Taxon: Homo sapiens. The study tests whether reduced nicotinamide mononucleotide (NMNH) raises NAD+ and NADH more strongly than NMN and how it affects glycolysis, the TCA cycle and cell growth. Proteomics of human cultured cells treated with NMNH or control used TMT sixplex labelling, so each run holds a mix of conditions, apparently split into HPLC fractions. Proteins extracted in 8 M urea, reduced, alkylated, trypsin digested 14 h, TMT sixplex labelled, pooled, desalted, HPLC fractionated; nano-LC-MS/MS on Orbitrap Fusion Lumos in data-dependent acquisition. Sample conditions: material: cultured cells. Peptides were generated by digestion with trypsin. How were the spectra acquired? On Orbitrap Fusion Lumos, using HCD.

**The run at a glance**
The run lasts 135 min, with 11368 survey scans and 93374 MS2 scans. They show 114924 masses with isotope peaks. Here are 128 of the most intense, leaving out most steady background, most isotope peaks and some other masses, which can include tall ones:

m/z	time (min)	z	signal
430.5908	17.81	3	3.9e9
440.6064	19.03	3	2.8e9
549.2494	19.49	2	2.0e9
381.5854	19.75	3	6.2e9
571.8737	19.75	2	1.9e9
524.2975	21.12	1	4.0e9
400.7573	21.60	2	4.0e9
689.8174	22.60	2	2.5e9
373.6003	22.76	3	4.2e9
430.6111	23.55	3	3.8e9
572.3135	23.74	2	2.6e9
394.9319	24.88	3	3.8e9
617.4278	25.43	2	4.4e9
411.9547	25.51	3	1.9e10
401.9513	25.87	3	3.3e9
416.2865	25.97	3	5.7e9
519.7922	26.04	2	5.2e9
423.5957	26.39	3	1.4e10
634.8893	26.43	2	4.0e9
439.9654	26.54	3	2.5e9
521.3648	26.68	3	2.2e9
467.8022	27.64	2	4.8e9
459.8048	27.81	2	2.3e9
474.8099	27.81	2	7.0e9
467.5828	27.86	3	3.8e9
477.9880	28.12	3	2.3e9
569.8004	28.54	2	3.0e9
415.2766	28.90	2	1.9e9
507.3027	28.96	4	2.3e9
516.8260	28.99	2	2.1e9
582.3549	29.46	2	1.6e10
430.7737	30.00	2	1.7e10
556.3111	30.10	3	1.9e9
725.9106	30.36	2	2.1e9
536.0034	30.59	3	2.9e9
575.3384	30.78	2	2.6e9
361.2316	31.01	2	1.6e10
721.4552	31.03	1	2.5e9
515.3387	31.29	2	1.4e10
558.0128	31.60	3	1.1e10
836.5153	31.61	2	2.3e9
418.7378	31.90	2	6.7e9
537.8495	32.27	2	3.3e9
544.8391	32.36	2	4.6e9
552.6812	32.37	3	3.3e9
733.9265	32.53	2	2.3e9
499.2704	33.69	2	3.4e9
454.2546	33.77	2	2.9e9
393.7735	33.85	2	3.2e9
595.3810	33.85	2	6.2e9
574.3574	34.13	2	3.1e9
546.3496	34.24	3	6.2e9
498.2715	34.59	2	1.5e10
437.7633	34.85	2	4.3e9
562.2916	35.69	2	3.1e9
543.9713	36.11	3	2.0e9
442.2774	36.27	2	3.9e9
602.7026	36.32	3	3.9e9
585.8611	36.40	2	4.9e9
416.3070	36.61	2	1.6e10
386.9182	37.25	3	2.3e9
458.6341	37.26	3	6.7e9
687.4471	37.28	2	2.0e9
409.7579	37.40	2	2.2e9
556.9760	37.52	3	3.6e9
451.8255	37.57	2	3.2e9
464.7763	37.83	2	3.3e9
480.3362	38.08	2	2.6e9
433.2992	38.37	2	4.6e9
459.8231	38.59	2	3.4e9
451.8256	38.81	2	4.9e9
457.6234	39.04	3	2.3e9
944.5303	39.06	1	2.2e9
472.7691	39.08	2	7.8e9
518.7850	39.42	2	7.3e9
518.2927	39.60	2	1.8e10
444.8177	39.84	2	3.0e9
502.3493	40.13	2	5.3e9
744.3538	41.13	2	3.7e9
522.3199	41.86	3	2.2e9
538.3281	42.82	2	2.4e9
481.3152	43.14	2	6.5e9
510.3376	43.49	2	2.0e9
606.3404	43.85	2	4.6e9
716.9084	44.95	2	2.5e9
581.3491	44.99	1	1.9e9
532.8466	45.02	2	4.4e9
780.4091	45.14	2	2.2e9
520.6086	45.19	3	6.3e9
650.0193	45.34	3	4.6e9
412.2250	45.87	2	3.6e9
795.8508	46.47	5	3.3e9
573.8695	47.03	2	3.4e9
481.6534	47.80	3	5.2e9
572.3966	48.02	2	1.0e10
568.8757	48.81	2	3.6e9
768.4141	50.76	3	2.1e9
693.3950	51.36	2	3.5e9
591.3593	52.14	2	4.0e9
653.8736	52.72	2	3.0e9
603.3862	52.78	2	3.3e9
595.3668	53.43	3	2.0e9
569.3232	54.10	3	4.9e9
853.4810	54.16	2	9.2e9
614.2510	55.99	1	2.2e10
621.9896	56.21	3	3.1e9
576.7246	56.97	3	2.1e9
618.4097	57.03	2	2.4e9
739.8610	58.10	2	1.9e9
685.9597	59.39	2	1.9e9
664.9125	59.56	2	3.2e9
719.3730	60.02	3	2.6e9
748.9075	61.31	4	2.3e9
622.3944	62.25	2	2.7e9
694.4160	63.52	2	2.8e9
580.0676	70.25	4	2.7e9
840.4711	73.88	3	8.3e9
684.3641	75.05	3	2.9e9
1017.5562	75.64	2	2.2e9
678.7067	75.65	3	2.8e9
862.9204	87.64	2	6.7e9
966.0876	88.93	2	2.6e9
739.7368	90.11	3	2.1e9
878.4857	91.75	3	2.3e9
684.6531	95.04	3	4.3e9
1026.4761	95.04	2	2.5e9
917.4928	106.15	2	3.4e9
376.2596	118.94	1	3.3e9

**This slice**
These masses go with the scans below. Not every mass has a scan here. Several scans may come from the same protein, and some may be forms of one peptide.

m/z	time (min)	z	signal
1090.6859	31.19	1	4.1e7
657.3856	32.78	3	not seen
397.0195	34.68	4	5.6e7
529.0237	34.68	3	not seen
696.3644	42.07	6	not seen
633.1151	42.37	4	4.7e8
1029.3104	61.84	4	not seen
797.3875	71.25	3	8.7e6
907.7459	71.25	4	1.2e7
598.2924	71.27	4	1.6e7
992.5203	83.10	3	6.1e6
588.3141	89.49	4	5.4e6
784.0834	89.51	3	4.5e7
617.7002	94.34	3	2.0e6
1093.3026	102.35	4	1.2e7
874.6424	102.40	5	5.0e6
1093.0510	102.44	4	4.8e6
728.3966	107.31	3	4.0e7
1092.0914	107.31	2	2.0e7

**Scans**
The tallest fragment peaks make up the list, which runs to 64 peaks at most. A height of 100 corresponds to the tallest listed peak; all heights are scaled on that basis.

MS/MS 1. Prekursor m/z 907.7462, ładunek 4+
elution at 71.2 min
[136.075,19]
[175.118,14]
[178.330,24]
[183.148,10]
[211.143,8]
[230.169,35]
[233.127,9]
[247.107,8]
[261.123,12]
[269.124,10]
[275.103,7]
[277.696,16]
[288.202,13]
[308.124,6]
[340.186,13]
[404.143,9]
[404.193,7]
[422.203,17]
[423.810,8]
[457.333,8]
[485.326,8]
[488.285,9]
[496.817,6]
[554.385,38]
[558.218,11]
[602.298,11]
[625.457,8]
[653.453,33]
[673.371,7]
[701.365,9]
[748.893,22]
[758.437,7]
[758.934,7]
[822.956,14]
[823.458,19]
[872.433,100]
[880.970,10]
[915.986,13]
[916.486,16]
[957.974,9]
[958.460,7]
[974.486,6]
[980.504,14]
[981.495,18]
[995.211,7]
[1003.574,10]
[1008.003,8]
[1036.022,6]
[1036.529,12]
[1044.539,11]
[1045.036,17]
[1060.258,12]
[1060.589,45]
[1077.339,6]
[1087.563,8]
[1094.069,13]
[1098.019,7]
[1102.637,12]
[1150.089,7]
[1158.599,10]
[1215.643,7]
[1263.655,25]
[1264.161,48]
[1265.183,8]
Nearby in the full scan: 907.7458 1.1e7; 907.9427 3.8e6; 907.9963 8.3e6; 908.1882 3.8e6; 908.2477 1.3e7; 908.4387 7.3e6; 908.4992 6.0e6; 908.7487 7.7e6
Fragment ions: 175.118: y1, 288.202: y2, 488.285: y4, 974.486: y8, 1087.563: y9, 758.437: y11(2+), 822.956: y12(2+), 915.986: y14(2+), 980.504: y15(2+), 1044.539: y16(2+), 1094.069: y17(2+), 1158.599: y18(2+), 1263.655: y20(2+), 1060.258: y24(3+), 1003.574: b8, 1102.637: b9, 1036.022: y16-17(2+), 1150.089: y18-17(2+), 269.124: b4-18, 308.124: internal SGY, 340.186: internal PLE, 554.385: internal PVK[+229.1629], 653.453: internal PVK[+229.1629]V, 673.371: internal DEAK[+229.1629], 136.075: imm Y, 230.169: cleaved tag, 758.934: y11(2+) 13C, 823.458: y12(2+) 13C, 916.486: y14(2+) 13C, 1036.529: y16-17(2+) 13C, 1045.036: y16(2+) 13C, 1264.161: y20(2+) 13C
Ranked matches:
#1 AASGYPVK[+229.1629]VPLEVQEADEAK[+229.1629]LQQTEAELR (confident)
Source protein: Valine--tRNA ligase (VARS1, P26640)

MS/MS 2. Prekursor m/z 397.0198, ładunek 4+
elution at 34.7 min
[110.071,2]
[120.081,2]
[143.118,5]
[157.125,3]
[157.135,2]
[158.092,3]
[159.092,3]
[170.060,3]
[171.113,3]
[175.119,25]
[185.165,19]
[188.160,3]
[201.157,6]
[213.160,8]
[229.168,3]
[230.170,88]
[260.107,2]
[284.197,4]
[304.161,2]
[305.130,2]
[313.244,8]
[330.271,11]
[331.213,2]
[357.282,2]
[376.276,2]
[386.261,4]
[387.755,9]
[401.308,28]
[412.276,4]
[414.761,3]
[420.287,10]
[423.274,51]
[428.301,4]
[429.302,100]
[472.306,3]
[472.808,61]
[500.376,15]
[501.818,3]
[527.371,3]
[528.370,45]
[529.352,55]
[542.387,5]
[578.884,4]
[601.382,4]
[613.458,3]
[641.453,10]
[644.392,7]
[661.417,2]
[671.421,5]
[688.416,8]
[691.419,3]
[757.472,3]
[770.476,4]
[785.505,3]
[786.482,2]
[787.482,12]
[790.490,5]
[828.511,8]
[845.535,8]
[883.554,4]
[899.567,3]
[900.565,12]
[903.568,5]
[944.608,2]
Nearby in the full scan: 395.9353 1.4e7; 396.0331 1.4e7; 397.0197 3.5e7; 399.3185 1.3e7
Fragment ions: 175.119: y1, 304.161: y2, 661.417: y3, 331.213: y3(2+), 387.755: y4(2+), 845.535: y5, 423.274: y5(2+), 944.608: y6, 472.808: y6(2+), 529.352: y7(2+), 578.884: y8(2+), 386.261: y8(3+), 429.302: b2, 528.370: b3, 641.453: b4, 158.092: y1-17, 644.392: y3-17, 757.472: y4-17, 828.511: y5-17, 414.761: y5-17(2+), 412.276: b2-17, 330.271: a1, 401.308: a2, 500.376: a3, 613.458: a4, 143.118: internal AV-28, 171.113: internal AV, 185.165: internal VL-28, 213.160: internal VL, 284.197: internal AVL, 542.387: internal ALK[+229.1629], 230.170: cleaved tag
Ranked matches:
#1 K[+229.1629]AVLVALK[+229.1629]ER (confident)
Source protein: Valine--tRNA ligase (VARS1, P26640)

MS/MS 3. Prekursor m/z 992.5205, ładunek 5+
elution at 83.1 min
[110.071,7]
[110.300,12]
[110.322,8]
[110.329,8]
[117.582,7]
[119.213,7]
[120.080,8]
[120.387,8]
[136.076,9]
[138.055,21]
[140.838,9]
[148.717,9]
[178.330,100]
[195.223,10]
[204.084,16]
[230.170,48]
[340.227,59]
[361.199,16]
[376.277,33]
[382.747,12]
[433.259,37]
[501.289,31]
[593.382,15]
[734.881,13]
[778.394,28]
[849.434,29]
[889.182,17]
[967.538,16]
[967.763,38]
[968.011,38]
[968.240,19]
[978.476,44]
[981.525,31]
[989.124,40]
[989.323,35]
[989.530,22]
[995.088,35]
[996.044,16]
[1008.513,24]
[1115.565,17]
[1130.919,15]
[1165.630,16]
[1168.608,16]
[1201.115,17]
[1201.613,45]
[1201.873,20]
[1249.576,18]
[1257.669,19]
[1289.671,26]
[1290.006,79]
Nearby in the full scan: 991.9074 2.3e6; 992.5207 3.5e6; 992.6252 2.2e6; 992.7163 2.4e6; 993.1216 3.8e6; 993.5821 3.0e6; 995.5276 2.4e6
Fragment ions: 376.277: y1, 340.227: y3(2+), 433.259: y5(2+), 1008.513: y15(2+), 1249.576: y19(2+), 1289.671: y27(3+), 501.289: b3, 778.394: b5, 849.434: b6, 978.476: b7, 981.525: b20(3+), 120.080: imm F, 136.076: imm Y, 230.170: cleaved tag, 1290.006: y27(3+) 13C
Ranked matches:
#1 [+229.1629]-GVDYNAEIPFEK[+229.1629]K[+229.1629]PALGFYDTSEENYQALDADFRK[+229.1629] selected as M+1 (fairly confident)
Source protein: Cell division cycle 5-like protein (CDC5L, Q99459)

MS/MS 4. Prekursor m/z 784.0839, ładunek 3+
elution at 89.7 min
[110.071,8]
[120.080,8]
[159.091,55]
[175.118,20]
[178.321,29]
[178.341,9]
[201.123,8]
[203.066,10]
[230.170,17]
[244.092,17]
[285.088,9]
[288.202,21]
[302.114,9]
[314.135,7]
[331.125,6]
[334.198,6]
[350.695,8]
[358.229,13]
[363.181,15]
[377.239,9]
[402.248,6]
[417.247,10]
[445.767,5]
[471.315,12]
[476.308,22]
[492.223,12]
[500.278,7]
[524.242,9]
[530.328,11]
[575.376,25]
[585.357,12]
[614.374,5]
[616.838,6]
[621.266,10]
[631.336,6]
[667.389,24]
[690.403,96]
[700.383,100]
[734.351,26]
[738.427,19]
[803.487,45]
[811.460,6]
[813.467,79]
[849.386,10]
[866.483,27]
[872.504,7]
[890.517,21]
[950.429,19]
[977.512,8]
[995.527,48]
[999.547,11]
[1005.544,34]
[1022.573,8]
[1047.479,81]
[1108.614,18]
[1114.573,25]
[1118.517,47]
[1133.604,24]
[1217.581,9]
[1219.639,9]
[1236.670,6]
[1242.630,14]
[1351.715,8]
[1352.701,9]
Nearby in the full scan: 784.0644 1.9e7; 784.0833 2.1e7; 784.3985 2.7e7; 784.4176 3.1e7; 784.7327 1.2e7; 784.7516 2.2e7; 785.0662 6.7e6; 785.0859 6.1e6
Fragment ions: 175.118: y1, 288.202: y2, 417.247: y3, 530.328: y4, 667.389: y5, 334.198: y5(2+), 738.427: y6, 866.483: y7, 995.527: y8, 1108.614: y9, 1236.670: y10, 358.229: b1, 471.315: b2, 585.357: b3, 700.383: b4, 813.467: b5, 999.547: b6, 1114.573: b7, 1242.630: b8, 977.512: y8-18, 1219.639: y10-17, 244.092: internal DQ, 302.114: internal WD, 110.071: imm H, 159.091: imm W, 230.170: cleaved tag
Ranked matches:
#1 [+229.1629]-QLNDLWDQIEQAHLELR (confident)
Source protein: Cell division cycle 5-like protein (CDC5L, Q99459)
Likely interfering peptide: [+229.1629]-FVVDLSDQVAPTDIEEGMR, 3+, precursor 784.06. Ions: 363.181: y3, 476.308: b2, 492.223: y4, 575.376: b3, 621.266: y5, 690.403: b4, 734.351: y6, 803.487: b5, 890.517: b6, 950.429: y8, 1005.544: b7, 1047.479: y9, 1118.517: y10, 1133.604: b8, 1217.581: y11

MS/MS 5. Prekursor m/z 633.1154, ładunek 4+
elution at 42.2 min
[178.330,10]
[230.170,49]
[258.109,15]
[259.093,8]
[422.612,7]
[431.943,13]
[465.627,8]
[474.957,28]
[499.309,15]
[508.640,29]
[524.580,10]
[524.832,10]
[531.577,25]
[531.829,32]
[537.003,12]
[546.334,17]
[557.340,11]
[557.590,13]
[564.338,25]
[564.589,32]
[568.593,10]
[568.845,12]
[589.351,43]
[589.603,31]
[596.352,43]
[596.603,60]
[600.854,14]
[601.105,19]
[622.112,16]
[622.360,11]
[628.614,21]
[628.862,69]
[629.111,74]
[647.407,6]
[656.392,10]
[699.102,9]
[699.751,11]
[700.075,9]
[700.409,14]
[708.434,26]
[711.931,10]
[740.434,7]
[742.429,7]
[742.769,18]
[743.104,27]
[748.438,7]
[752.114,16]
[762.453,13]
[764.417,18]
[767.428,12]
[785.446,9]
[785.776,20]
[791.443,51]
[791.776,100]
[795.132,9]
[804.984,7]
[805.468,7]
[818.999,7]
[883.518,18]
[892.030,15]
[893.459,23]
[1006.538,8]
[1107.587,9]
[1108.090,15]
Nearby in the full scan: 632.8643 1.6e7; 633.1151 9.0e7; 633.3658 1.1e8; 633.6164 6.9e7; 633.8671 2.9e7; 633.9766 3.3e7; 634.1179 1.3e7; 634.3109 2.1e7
Fragment ions: none made
Ranked matches: not identified

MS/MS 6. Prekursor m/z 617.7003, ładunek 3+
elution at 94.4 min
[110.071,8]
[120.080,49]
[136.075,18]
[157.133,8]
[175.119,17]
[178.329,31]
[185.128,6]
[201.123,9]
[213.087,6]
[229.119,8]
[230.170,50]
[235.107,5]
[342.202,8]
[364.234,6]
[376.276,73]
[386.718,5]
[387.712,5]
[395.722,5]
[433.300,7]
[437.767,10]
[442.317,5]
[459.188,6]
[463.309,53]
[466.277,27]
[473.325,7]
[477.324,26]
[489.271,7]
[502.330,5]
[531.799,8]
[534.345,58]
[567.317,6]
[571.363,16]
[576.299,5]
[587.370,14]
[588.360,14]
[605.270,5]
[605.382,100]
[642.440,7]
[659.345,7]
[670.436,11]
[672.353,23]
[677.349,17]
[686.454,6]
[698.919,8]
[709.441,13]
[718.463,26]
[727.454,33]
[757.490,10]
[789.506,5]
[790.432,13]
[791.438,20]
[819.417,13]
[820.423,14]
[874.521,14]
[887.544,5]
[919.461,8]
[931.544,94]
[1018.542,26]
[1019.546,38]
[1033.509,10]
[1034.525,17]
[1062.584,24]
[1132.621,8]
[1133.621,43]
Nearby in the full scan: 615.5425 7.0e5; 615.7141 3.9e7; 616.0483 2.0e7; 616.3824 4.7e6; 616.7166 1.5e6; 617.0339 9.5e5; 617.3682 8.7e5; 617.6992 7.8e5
Fragment ions: 376.276: y1, 463.309: y2, 534.345: y3, 605.382: y4, 718.463: y5, 789.506: y6, 442.317: b2, 571.363: b3, 670.436: b4, 727.454: b5, 874.521: b6, 931.544: b7, 1062.584: b8, 1133.621: b9, 587.370: y4-18, 588.360: y4-17, 709.441: b5-18, 642.440: a4, 157.133: internal AI-28, 185.128: internal AI, 201.123: internal EV-28, 229.119: internal EV, 342.202: internal LEV, 120.080: imm F, 230.170: cleaved tag
Ranked matches:
#1 [+229.1629]-VLEVGFGMAIAASK[+229.1629] (confident)
Source protein: Guanidinoacetate N-methyltransferase (GAMT, Q14353)
Likely interfering peptide: [+229.1629]-C[+57.0215]VSTLLDLIQTK[+229.1629], 3+, precursor 617.03. Ions: 477.324: y2, 489.271: b2, 576.299: b3, 677.349: b4, 790.432: b5, 1018.542: b7

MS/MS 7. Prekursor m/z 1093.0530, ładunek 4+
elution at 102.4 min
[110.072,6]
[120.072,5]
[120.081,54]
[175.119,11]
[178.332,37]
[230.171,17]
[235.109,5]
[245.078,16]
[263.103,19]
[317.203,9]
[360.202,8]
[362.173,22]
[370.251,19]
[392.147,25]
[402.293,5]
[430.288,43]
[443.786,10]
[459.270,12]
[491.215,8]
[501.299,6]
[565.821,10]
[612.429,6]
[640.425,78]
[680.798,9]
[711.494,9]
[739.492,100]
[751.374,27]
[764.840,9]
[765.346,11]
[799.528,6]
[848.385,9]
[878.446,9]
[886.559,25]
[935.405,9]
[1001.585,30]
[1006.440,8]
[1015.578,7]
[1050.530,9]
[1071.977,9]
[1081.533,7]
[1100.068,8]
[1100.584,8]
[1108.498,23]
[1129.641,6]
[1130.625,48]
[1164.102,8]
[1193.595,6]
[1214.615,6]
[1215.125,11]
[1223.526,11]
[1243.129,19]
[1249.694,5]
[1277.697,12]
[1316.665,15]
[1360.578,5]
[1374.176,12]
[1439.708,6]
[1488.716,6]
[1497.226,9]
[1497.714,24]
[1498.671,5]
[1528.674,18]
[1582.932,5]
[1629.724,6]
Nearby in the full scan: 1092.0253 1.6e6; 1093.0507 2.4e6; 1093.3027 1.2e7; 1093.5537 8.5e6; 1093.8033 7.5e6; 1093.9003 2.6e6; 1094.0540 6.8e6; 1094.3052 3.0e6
Fragment ions: 175.119: y1, 360.202: y3, 459.270: y4, 751.374: y6, 1108.498: y9, 1223.526: y10, 1360.578: y11, 680.798: y11(2+), 1528.674: y13, 764.840: y13(2+), 1629.724: y14, 1050.530: y16(2+), 1100.068: y17(2+), 1164.102: y19(2+), 1214.615: y20(2+), 1243.129: y21(2+), 1316.665: y22(2+), 1374.176: y23(2+), 1439.708: y24(2+), 1497.226: y25(2+), 317.203: b1, 430.288: b2, 640.425: b4, 739.492: b5, 886.559: b6, 1001.585: b7, 1130.625: b8, 1277.697: b9, 848.385: y7-18, 1488.716: y25-17(2+), 402.293: a2, 612.429: a4, 711.494: a5, 1249.694: a9, 235.109: internal FD-28, 245.078: internal DE, 263.103: internal FD, 362.173: internal VFD, 392.147: internal FDE, 491.215: internal VFDE, 110.072: imm H, 120.081: imm F, 230.171: cleaved tag, 765.346: y13(2+) 13C, 1215.125: y20(2+) 13C
Ranked matches:
#1 [+229.1629]-SLPIVFDEFVDMDFGTGAVK[+229.1629]ITPAHDQNDYEVGQR (confident)
Source protein: Valine--tRNA ligase (VARS1, P26640)

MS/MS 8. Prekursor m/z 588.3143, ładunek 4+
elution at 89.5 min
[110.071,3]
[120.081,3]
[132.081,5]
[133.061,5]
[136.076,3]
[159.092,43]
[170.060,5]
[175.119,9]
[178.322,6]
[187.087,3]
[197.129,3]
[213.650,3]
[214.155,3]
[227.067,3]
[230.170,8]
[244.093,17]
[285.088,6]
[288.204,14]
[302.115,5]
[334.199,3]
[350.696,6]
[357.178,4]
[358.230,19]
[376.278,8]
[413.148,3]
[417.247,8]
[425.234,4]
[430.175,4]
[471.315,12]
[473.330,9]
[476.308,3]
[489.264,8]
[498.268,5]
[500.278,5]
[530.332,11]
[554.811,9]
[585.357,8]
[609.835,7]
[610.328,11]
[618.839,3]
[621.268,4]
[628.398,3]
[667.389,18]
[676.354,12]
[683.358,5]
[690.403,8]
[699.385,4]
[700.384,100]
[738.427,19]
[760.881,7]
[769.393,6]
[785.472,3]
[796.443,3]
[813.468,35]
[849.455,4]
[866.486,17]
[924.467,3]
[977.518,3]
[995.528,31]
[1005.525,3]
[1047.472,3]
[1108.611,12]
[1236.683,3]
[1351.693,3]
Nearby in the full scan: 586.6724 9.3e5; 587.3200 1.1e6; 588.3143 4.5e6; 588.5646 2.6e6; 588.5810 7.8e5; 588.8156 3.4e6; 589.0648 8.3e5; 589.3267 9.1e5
Same neutral mass as scan 4, at another charge and at about the same time. Recurring here: scan 4's y4, y5, y5(2+), y6, y7, y8, y9 and y10.
Fragment ions: 175.119: y1, 288.204: y2, 417.247: y3, 530.332: y4, 667.389: y5, 334.199: y5(2+), 738.427: y6, 866.486: y7, 995.528: y8, 498.268: y8(2+), 1108.611: y9, 554.811: y9(2+), 1236.683: y10, 618.839: y10(2+), 1351.693: y11, 676.354: y11(2+), 769.393: y12(2+), 358.230: b1, 471.315: b2, 585.357: b3, 700.384: b4, 813.468: b5, 849.455: y7-17, 425.234: y7-17(2+), 977.518: y8-18, 489.264: y8-18(2+), 609.835: y10-18(2+), 610.328: y10-17(2+), 760.881: y12-17(2+), 683.358: b4-17, 796.443: b5-17, 785.472: a5, 244.093: internal DQ, 302.115: internal WD, 357.178: internal DQI, 430.175: internal WDQ, 110.071: imm H, 159.092: imm W, 230.170: cleaved tag
Ranked matches:
#1 [+229.1629]-QLNDLWDQIEQAHLELR (confident)
Source protein: Cell division cycle 5-like protein (CDC5L, Q99459)

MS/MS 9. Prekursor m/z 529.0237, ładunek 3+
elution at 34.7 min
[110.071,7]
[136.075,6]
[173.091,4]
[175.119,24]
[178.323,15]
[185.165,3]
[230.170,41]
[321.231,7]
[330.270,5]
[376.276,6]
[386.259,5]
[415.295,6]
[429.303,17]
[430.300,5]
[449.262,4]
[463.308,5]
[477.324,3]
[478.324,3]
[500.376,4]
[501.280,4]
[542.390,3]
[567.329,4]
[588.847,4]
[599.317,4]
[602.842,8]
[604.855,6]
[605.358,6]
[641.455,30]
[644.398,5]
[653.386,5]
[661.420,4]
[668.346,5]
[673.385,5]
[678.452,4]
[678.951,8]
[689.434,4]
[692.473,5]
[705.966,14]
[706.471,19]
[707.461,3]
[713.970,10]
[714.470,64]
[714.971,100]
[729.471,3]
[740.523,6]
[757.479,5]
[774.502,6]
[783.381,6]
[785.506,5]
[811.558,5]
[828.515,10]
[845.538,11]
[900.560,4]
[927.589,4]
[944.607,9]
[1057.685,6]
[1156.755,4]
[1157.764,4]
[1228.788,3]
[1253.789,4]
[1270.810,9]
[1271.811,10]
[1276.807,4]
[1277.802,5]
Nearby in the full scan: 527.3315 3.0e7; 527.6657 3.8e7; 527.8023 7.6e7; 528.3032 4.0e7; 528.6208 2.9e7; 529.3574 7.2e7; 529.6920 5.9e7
The same neutral mass as scan 2, at another charge and at about the same time. A modification may sit on another residue here, which would move the fragments between the two sites. Recurring here: scan 2's b2, b4, y1, y3, y5, y6 and y8(3+).
Fragment ions: 175.119: y1, 661.420: y3, 774.502: y4, 845.538: y5, 944.607: y6, 1057.685: y7, 1156.755: y8, 386.259: y8(3+), 429.303: b2, 641.455: b4, 321.231: b4(2+), 740.523: b5, 811.558: b6, 644.398: y3-17, 757.479: y4-17, 828.515: y5-17, 927.589: y6-17, 330.270: a1, 500.376: a3, 230.170: cleaved tag, 1157.764: y8 13C
Ranked matches:
#1 [+229.1629]-KAVLVALK[+229.1629]ER (leaning)
#2 K[+229.1629]AVLVALK[+229.1629]ER (doubtful)
The site of the modification is ambiguous.
Source protein: Valine--tRNA ligase (VARS1, P26640)

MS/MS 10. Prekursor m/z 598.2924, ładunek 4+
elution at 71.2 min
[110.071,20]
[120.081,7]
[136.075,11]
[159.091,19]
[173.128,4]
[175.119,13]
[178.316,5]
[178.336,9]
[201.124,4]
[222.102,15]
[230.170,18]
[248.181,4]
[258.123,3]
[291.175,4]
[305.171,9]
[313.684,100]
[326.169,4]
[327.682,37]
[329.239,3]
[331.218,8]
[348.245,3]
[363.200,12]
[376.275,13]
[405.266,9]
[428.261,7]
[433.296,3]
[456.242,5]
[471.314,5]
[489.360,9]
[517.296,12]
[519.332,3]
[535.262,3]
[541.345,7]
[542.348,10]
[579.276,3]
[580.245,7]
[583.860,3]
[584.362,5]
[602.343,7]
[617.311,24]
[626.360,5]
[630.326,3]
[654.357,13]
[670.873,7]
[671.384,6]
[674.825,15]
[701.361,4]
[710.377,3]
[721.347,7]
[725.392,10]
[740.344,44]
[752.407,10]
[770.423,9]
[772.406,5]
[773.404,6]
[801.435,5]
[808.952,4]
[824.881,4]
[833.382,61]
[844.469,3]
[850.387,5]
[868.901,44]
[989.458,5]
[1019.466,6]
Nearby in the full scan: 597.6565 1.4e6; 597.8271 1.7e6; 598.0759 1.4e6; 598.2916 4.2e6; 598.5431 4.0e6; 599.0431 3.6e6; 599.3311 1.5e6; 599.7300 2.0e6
Fragment ions: 175.119: y1, 535.262: y4, 721.347: y5, 850.387: y6, 617.311: y9(2+), 674.825: y10(2+), 740.344: y11(2+), 833.382: y12(2+), 868.901: y13(2+), 331.218: b1, 517.296: b2, 654.357: b3, 327.682: b3(2+), 725.392: b4, 363.200: b4(2+), 456.242: b5(2+), 579.276: b7(2+), 989.458: y7-17, 626.360: a3, 173.128: internal IS-28, 201.124: internal IS, 258.123: internal AW, 110.071: imm H, 159.091: imm W, 230.170: cleaved tag
Ranked matches:
#1 [+229.1629]-TWHAWMDNIREWC[+57.0215]ISR (confident)
Source protein: Valine--tRNA ligase (VARS1, P26640)

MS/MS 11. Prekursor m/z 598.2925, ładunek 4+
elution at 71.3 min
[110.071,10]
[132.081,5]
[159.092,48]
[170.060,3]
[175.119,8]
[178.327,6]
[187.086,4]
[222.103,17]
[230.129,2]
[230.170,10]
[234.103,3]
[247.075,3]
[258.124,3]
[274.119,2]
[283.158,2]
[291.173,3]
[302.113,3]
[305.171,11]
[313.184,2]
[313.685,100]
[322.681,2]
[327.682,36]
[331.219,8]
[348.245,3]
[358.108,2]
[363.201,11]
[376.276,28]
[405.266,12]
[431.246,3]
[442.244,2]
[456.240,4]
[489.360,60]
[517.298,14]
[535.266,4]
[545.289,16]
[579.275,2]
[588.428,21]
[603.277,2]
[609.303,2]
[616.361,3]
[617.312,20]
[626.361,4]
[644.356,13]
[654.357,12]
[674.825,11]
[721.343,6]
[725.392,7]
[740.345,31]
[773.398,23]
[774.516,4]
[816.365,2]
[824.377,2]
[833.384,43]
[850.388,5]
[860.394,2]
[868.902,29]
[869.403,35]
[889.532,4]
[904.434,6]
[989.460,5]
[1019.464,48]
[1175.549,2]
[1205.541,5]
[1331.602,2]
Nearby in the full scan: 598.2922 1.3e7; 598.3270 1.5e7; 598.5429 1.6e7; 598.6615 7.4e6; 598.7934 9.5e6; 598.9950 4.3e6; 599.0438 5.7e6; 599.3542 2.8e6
Same precursor as scan 10 and at about the same time. The peaks in common include that scan's y4, y5, y6, y9(2+), y10(2+), y11(2+), y12(2+) and y13(2+).
Fragment ions: 175.119: y1, 535.266: y4, 721.343: y5, 850.388: y6, 617.312: y9(2+), 674.825: y10(2+), 740.345: y11(2+), 833.384: y12(2+), 868.902: y13(2+), 331.219: b1, 517.298: b2, 654.357: b3, 327.682: b3(2+), 725.392: b4, 363.201: b4(2+), 456.240: b5(2+), 579.275: b7(2+), 989.460: y7-17, 824.377: y12-18(2+), 860.394: y13-17(2+), 626.361: a3, 230.129: internal AW-28, 247.075: internal MD, 258.124: internal AW, 110.071: imm H, 159.092: imm W, 230.170: cleaved tag, 869.403: y13(2+) 13C
Ranked matches:
#1 [+229.1629]-TWHAWMDNIREWC[+57.0215]ISR (confident)
Source protein: Valine--tRNA ligase (VARS1, P26640)
Likely interfering peptide: [+229.1629]-SNNVEMDWVLK[+229.1629], 3+, precursor 598.33. Ions: 376.276: y1, 431.246: b2, 489.360: y2, 545.289: b3, 588.428: y3, 644.356: b4, 773.398: b5, 889.532: y5, 904.434: b6, 1019.464: b7, 1205.541: b8

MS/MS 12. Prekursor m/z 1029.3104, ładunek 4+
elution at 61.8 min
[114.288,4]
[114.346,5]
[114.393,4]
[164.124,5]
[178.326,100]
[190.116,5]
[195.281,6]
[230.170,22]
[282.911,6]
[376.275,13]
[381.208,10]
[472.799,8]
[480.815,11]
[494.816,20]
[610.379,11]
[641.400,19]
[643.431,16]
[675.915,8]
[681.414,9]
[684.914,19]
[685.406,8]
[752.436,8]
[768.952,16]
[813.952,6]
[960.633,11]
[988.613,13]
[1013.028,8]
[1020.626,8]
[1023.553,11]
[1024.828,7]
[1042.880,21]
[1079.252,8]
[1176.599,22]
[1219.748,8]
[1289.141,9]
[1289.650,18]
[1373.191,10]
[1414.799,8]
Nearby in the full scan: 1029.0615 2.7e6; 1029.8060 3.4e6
Fragment ions: none made
Ranked matches: no reliable match

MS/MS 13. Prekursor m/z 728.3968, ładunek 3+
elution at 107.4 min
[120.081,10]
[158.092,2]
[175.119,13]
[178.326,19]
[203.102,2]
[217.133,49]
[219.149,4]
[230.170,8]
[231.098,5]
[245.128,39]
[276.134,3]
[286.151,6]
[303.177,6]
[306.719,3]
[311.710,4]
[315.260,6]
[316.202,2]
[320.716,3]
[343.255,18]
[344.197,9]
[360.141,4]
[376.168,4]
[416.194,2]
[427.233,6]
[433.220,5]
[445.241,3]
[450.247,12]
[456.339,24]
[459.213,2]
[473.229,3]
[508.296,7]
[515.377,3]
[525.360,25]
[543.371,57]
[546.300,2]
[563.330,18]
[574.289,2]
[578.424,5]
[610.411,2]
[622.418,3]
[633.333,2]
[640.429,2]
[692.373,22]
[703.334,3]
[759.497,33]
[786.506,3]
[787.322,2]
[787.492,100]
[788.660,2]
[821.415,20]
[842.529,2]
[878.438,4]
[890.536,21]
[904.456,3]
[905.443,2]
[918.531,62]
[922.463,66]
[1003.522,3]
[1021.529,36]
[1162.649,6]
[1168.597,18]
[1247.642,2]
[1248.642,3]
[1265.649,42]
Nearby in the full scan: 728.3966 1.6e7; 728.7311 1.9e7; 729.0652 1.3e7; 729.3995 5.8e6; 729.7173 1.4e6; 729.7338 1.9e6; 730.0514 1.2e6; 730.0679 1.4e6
Fragment ions: 175.119: y1, 303.177: y2, 450.247: y3, 563.330: y4, 692.373: y5, 821.415: y6, 922.463: y7, 1021.529: y8, 1168.597: y9, 1265.649: y10, 633.333: y10(2+), 343.255: b1, 456.339: b2, 543.371: b3, 640.429: b4, 787.492: b5, 918.531: b6, 1162.649: b8, 158.092: y1-17, 286.151: y2-17, 433.220: y3-17, 546.300: y4-17, 904.456: y7-18, 905.443: y7-17, 1003.522: y8-18, 1247.642: y10-18, 525.360: b3-18, 622.418: b4-18, 315.260: a1, 515.377: a3, 759.497: a5, 890.536: a6, 203.102: internal TE-28, 217.133: internal PF-28, 231.098: internal TE, 245.128: internal PF, 276.134: internal FQ, 344.197: internal PFV, 360.141: internal TEE, 376.168: internal PFM, 445.241: internal LSPF, 574.289: internal PFVTE, 703.334: internal PFVTEE, 120.081: imm F, 230.170: cleaved tag, 1248.642: y10-18 13C
Ranked matches:
#1 [+229.1629]-LLSPFMPFVTEELFQR (confident)
Source protein: Valine--tRNA ligase (VARS1, P26640)

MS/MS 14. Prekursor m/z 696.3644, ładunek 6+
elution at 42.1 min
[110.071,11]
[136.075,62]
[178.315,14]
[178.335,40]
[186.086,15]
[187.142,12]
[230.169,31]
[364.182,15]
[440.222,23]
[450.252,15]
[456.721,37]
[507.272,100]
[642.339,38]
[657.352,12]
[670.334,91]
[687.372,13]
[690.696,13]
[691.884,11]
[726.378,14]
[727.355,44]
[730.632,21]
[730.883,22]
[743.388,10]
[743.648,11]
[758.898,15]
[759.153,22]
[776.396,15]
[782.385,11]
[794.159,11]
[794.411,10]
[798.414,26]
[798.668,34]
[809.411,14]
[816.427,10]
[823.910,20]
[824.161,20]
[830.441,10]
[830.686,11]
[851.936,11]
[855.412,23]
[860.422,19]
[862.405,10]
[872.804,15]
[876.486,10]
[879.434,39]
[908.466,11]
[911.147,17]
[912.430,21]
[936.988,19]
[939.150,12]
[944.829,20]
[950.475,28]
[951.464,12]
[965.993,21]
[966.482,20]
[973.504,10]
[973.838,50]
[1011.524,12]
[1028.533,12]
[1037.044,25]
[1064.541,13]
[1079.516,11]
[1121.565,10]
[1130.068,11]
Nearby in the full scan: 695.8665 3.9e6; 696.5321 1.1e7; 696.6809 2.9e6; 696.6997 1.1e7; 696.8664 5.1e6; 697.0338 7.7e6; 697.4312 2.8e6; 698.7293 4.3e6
Fragment ions: none made
Ranked matches: not identified

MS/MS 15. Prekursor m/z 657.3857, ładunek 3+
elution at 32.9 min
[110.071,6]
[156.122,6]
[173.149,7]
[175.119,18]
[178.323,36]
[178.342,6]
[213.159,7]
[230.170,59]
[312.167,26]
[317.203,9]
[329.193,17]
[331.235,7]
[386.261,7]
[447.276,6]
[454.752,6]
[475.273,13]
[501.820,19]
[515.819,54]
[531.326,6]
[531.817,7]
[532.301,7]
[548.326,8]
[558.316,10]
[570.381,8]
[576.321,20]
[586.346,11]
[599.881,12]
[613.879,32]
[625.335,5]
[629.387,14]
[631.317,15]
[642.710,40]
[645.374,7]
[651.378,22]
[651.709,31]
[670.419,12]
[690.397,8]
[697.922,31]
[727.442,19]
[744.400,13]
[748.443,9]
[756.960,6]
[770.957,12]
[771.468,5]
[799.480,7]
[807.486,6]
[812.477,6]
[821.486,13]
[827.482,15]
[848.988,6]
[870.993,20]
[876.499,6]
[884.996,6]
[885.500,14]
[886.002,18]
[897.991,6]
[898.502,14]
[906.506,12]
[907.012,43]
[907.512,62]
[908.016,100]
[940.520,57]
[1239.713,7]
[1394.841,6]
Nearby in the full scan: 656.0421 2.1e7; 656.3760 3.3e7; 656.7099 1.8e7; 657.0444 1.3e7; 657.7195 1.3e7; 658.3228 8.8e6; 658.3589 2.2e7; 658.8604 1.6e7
Fragment ions: 175.119: y1, 329.193: y3, 631.317: y6, 744.400: y7, 940.520: y9, 1394.841: y11, 697.922: y11(2+), 748.443: y12(2+), 827.482: y14(2+), 317.203: b1, 475.273: b3, 576.321: b4, 515.819: b6(2+), 613.879: b8(2+), 670.419: b9(2+), 727.442: b10(2+), 770.957: b11(2+), 821.486: b12(2+), 312.167: y3-17, 558.316: b4-18, 812.477: b12-18(2+), 447.276: a3, 548.326: a4, 651.378: p-18(3+), 651.709: p-17(3+), 213.159: internal VI, 230.170: cleaved tag
Ranked matches:
#1 [+229.1629]-SGTTPK[+229.1629]PVINSTPGR (confident)
Source protein: Cell division cycle 5-like protein (CDC5L, Q99459)

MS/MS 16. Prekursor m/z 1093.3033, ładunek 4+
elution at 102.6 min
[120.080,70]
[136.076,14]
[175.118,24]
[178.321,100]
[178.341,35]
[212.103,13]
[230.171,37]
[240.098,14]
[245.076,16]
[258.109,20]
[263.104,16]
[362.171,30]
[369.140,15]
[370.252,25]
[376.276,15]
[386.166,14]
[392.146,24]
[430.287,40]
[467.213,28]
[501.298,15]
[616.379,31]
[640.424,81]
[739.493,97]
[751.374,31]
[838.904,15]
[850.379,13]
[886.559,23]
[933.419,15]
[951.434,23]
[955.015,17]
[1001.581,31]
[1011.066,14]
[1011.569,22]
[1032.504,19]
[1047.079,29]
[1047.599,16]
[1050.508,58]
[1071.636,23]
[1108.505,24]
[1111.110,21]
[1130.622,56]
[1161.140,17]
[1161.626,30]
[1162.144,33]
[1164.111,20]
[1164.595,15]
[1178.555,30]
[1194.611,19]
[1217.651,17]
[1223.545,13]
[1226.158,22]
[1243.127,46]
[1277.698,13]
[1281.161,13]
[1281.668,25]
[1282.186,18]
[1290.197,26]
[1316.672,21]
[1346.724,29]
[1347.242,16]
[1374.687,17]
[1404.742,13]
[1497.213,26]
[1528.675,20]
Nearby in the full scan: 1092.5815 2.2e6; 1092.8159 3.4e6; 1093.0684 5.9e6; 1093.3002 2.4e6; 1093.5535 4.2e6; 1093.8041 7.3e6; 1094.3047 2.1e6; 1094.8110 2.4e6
Fragment ions: 175.118: y1, 751.374: y6, 1108.505: y9, 1223.545: y10, 1528.675: y13, 1164.111: y19(2+), 1243.127: y21(2+), 1316.672: y22(2+), 1497.213: y25(2+), 430.287: b2, 640.424: b4, 739.493: b5, 886.559: b6, 1001.581: b7, 1130.622: b8, 1277.698: b9, 362.171: internal VFD, 392.146: internal FDE, 120.080: imm F, 136.076: imm Y, 230.171: cleaved tag
Ranked matches:
#1 [+229.1629]-SLPIVFDEFVDMDFGTGAVK[+229.1629]ITPAHDQNDYEVGQR selected as M+1 (fairly confident)
Source protein: Valine--tRNA ligase (VARS1, P26640)

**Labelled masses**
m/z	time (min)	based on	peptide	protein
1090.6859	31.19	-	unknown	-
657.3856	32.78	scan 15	[+229.1629]-SGTTPK[+229.1629]PVINSTPGR	CDC5L
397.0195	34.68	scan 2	K[+229.1629]AVLVALK[+229.1629]ER	VARS1
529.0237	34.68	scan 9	[+229.1629]-KAVLVALK[+229.1629]ER (site uncertain)	VARS1
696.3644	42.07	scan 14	unknown	-
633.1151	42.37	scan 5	unknown	-
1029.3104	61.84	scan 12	unknown	-
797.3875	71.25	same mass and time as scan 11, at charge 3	[+229.1629]-TWHAWMDNIREWC[+57.0215]ISR	VARS1
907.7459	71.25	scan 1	AASGYPVK[+229.1629]VPLEVQEADEAK[+229.1629]LQQTEAELR	VARS1
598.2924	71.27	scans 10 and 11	[+229.1629]-TWHAWMDNIREWC[+57.0215]ISR	VARS1
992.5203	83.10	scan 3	[+229.1629]-GVDYNAEIPFEK[+229.1629]K[+229.1629]PALGFYDTSEENYQALDADFRK[+229.1629] selected as M+1	CDC5L
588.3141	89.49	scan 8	[+229.1629]-QLNDLWDQIEQAHLELR	CDC5L
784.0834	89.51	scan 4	[+229.1629]-QLNDLWDQIEQAHLELR	CDC5L
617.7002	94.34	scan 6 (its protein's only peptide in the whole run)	[+229.1629]-VLEVGFGMAIAASK[+229.1629]	GAMT (rests on one peptide)
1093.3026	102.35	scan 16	[+229.1629]-SLPIVFDEFVDMDFGTGAVK[+229.1629]ITPAHDQNDYEVGQR selected as M+1	VARS1
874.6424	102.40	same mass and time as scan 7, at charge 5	[+229.1629]-SLPIVFDEFVDMDFGTGAVK[+229.1629]ITPAHDQNDYEVGQR	VARS1
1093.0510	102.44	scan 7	[+229.1629]-SLPIVFDEFVDMDFGTGAVK[+229.1629]ITPAHDQNDYEVGQR	VARS1
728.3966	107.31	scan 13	[+229.1629]-LLSPFMPFVTEELFQR	VARS1
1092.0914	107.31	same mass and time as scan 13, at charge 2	[+229.1629]-LLSPFMPFVTEELFQR	VARS1

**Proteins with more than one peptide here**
- Scans 1, 2, 7, 9, 10, 11, 13 and 16: 5 peptides of Valine--tRNA ligase (VARS1, P26640). These scans cover residues 572-606, 638-647, 708-723, 1059-1074 and 1223-1251 of its 1264 residues.
- Scans 3, 4, 8 and 15: 3 peptides of Cell division cycle 5-like protein (CDC5L, Q99459). These scans cover residues 207-241, 427-441 and 734-750 of its 802 residues.